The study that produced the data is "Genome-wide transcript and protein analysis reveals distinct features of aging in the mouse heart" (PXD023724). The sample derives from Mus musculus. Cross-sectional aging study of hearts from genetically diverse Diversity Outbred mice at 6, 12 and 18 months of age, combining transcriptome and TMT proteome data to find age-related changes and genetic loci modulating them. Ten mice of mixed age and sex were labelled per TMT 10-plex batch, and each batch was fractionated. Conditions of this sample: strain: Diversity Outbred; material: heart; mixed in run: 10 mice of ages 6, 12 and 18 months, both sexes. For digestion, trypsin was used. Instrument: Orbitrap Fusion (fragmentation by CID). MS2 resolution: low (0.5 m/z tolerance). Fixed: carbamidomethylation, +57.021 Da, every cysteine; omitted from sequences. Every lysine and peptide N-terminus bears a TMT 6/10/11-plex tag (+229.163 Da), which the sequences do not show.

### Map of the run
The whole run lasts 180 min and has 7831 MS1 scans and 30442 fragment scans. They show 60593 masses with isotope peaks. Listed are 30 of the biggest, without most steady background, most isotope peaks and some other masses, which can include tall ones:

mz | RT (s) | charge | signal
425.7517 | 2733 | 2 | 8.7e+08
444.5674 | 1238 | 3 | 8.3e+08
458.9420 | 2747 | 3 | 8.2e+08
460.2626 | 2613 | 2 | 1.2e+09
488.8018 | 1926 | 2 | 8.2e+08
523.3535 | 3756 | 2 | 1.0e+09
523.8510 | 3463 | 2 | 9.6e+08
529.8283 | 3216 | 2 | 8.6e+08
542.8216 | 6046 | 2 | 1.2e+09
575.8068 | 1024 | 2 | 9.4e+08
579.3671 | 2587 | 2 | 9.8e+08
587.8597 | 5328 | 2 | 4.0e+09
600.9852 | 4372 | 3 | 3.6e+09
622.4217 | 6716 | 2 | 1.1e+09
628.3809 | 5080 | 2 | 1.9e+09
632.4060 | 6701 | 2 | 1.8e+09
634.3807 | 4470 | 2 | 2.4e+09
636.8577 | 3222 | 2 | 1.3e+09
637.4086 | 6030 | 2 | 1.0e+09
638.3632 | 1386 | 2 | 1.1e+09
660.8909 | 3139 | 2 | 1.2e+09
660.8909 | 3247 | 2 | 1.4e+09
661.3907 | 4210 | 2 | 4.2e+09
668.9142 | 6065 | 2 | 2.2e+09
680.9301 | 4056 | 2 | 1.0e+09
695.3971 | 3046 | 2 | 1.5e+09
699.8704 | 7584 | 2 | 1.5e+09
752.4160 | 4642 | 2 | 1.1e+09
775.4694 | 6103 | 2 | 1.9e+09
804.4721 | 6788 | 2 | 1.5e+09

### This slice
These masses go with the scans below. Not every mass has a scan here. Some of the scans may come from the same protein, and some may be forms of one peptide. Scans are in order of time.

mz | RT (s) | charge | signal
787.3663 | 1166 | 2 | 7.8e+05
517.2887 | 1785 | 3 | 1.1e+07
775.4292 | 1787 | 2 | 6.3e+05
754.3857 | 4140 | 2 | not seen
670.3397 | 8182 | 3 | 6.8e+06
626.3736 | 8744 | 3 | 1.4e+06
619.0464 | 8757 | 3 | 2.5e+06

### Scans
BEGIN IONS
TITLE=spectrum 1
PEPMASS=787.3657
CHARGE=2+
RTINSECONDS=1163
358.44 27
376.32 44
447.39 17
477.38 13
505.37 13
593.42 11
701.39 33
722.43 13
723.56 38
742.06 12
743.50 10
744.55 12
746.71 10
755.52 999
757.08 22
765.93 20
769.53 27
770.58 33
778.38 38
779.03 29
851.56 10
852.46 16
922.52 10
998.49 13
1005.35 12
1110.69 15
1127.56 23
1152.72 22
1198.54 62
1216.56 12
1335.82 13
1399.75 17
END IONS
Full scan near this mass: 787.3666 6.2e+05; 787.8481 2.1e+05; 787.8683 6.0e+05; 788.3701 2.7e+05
Fragment assignments: 358.44: b1; 723.56: b4; 1399.75: b10; 1198.54: y10-H2O; 778.38: prec-H2O++
Match: QFM(ox)ACTQASER
Confidence: 90%
From: DCN1-like protein 2 (Dcun1d2, Q8BZJ7)

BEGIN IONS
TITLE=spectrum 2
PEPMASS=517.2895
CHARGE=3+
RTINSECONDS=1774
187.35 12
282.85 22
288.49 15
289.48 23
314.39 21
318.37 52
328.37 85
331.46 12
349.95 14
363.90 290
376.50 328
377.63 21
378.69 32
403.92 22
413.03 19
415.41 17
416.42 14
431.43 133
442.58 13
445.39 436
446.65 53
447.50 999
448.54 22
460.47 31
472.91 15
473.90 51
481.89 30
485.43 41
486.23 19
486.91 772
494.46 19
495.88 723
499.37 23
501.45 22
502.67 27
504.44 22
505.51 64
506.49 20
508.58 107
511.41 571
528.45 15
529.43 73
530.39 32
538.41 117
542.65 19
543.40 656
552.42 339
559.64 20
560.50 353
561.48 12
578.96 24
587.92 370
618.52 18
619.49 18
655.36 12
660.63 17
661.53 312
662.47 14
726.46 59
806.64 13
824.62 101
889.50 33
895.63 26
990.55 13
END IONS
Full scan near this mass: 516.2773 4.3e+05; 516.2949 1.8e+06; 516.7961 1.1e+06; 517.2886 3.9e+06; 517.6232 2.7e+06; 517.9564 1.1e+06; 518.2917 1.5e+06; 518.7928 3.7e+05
Fragment assignments: 376.50: y1; 447.50: y2; 560.50: y3; 661.53: y4; 824.62: y5; 895.63: y6; 328.37: b3++; 726.46: b4; 363.90: b4++; 889.50: b5; 445.39: b5++; 990.55: b6; 495.88: b6++; 552.42: b7++; 587.92: b8++; 403.92: y5-H2O++; 486.91: b6-H2O++; 578.96: b8-H2O++; 543.40: b7-H2O++ or y3-NH3; 511.41: prec-H2O+++; 377.63: y1 M+1; 561.48: y3 M+1; 662.47: y4 M+1
Match: QHCAYTIAK
Confidence: 99%
From: Hydroxysteroid dehydrogenase-like protein 2 (Hsdl2, Q2TPA8)

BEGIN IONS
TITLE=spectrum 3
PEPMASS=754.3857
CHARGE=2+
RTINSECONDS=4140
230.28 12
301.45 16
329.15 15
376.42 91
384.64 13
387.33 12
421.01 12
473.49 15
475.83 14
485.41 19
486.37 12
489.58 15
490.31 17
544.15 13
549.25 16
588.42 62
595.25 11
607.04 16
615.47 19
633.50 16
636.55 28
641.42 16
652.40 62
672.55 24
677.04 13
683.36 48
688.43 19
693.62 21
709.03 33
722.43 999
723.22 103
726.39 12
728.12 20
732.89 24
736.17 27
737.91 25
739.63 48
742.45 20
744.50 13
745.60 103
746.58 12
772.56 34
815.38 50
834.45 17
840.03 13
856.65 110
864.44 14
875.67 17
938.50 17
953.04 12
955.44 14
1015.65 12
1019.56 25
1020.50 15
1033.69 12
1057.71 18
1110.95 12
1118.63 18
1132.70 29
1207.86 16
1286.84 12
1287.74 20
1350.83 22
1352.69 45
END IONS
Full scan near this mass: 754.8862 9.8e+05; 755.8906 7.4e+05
Fragment assignments: 376.42: y1; 636.55: y3; 693.62: y4; 856.65: y5; 652.40: b3; 815.38: b4; 1019.56: b6; 1132.70: b7; 745.60: prec-H2O++; 1020.50: b6 M+1
Match: CM(ox)DYGFIK
Confidence: 99%
From: Protein unc-45 homolog B (Unc45b, Q8CGY6)

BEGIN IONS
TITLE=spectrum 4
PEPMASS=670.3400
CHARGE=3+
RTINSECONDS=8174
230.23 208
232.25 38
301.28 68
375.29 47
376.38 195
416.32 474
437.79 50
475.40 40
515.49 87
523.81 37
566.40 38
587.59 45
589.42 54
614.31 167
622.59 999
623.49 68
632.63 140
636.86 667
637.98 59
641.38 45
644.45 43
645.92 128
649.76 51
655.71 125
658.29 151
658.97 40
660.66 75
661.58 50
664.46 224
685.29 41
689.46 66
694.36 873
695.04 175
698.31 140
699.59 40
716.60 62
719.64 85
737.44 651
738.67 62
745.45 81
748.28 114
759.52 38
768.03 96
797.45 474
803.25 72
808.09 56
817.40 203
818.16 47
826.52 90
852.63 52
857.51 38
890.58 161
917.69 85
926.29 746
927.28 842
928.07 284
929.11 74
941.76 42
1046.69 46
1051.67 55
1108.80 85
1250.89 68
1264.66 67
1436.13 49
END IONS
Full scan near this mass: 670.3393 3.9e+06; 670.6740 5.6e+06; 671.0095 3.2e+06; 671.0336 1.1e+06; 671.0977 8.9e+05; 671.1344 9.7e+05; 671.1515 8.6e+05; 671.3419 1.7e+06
Fragment assignments: 376.38: y1; 475.40: y2; 622.59: y3; 737.44: y4; 437.79: y5++; 1046.69: y7; 523.81: y7++; 589.42: y8++; 1264.66: y9; 698.31: y10++; 748.28: y11++; 797.45: y12++; 301.28: b1; 416.32: b2; 614.31: b4; 745.45: b5; 636.86: b10++; 694.36: b11++; 768.03: b12++; 817.40: b13++; 719.64: y4-H2O; 857.51: y5-NH3; 689.46: y10-H2O++; 664.46: prec-H2O+++; 623.49: y3 M+1
Match: ADVVMSMATDDFVK, carrying a sodium ion in place of a proton (+21.982 Da) at an undetermined site
Confidence: 90%
From: Hydroxysteroid dehydrogenase-like protein 2 (Hsdl2, Q2TPA8)

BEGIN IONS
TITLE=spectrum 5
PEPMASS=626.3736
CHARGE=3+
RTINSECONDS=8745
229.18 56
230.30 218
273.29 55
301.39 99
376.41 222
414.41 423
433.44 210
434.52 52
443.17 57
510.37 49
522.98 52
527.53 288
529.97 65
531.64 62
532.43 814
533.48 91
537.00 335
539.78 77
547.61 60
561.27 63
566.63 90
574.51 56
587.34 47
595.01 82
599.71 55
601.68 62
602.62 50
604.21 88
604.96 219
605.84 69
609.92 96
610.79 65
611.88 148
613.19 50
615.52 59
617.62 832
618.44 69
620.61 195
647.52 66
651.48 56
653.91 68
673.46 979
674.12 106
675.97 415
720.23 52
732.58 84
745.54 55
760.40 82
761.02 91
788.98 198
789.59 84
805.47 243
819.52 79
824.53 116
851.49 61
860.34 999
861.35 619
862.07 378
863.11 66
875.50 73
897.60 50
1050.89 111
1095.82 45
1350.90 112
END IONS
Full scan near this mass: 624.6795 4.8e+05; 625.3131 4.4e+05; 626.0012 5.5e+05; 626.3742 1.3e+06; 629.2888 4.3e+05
Fragment assignments: 376.41: y1; 433.44: y2; 532.43: y3; 1350.90: y11; 675.97: y11++; 732.58: y12++; 788.98: y13++; 301.39: b1; 414.41: b2; 527.53: b3; 1050.89: b8; 604.96: b10++; 673.46: b11++; 651.48: y4-H2O; 273.29: a1; 620.61: prec-H2O+++; 434.52: y2 M+1; 533.48: y3 M+1
Match: ALIPLALEGTDVGK and a sodium ion in place of a proton (+21.982 Da), position not fixed by the fragments
Confidence: 90%
From: Protein unc-45 homolog B (Unc45b, Q8CGY6)

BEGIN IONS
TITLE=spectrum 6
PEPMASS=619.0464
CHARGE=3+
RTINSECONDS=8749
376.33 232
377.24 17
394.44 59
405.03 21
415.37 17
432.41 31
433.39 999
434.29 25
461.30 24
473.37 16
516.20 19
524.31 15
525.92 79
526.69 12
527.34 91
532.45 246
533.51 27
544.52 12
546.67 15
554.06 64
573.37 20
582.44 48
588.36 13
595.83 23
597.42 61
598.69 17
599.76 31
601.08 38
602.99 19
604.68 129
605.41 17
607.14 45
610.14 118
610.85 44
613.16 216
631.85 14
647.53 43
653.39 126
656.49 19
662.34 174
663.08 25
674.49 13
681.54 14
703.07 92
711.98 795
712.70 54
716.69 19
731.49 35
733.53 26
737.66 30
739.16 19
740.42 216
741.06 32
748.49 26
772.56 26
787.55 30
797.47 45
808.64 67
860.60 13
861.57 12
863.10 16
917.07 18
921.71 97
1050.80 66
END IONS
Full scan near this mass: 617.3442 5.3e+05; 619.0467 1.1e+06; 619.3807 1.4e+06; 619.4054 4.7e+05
Compared with scan 5, this peptide measures about 21.98 Da lighter. Shared peaks include scan 5's b3, b8, y1, y2 and y3. Shifted by that mass, divided by the ion's charge: that scan's b11++ to 662.34.
Fragment assignments: 376.33: y1; 433.39: y2; 532.45: y3; 647.53: y4; 748.49: y5; 527.34: b3; 737.66: b5; 808.64: b6; 921.71: b7; 1050.80: b8; 525.92: b8++; 662.34: b11++; 711.98: b12++; 740.42: b13++; 787.55: y6-H2O; 653.39: b11-H2O++; 703.07: b12-H2O++; 613.16: prec-H2O+++; 377.24: y1 M+1; 434.29: y2 M+1; 533.51: y3 M+1
Match: ALIPLALEGTDVGK
Confidence: 99%
From: Protein unc-45 homolog B (Unc45b, Q8CGY6)

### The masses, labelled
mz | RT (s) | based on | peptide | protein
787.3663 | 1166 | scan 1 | QFM(ox)ACTQASER | Dcun1d2
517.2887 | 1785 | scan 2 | QHCAYTIAK | Hsdl2
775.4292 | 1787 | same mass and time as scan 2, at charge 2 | QHCAYTIAK | Hsdl2
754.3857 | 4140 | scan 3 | CM(ox)DYGFIK | Unc45b
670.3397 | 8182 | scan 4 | ADVVMSMATDDFVK + a sodium ion in place of a proton (+21.982 Da) (site open) | Hsdl2
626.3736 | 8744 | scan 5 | ALIPLALEGTDVGK with a sodium ion in place of a proton (+21.982 Da); the site is not settled | Unc45b
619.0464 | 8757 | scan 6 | ALIPLALEGTDVGK | Unc45b

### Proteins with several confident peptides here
- Scans 2 and 4: 2 peptides of Hydroxysteroid dehydrogenase-like protein 2 (Hsdl2, Q2TPA8). These scans cover residues 164-172 and 437-450 of its 490 residues.
- Scans 3, 5 and 6: 2 peptides of Protein unc-45 homolog B (Unc45b, Q8CGY6). These scans cover residues 678-691 and 921-928 of its 931 residues.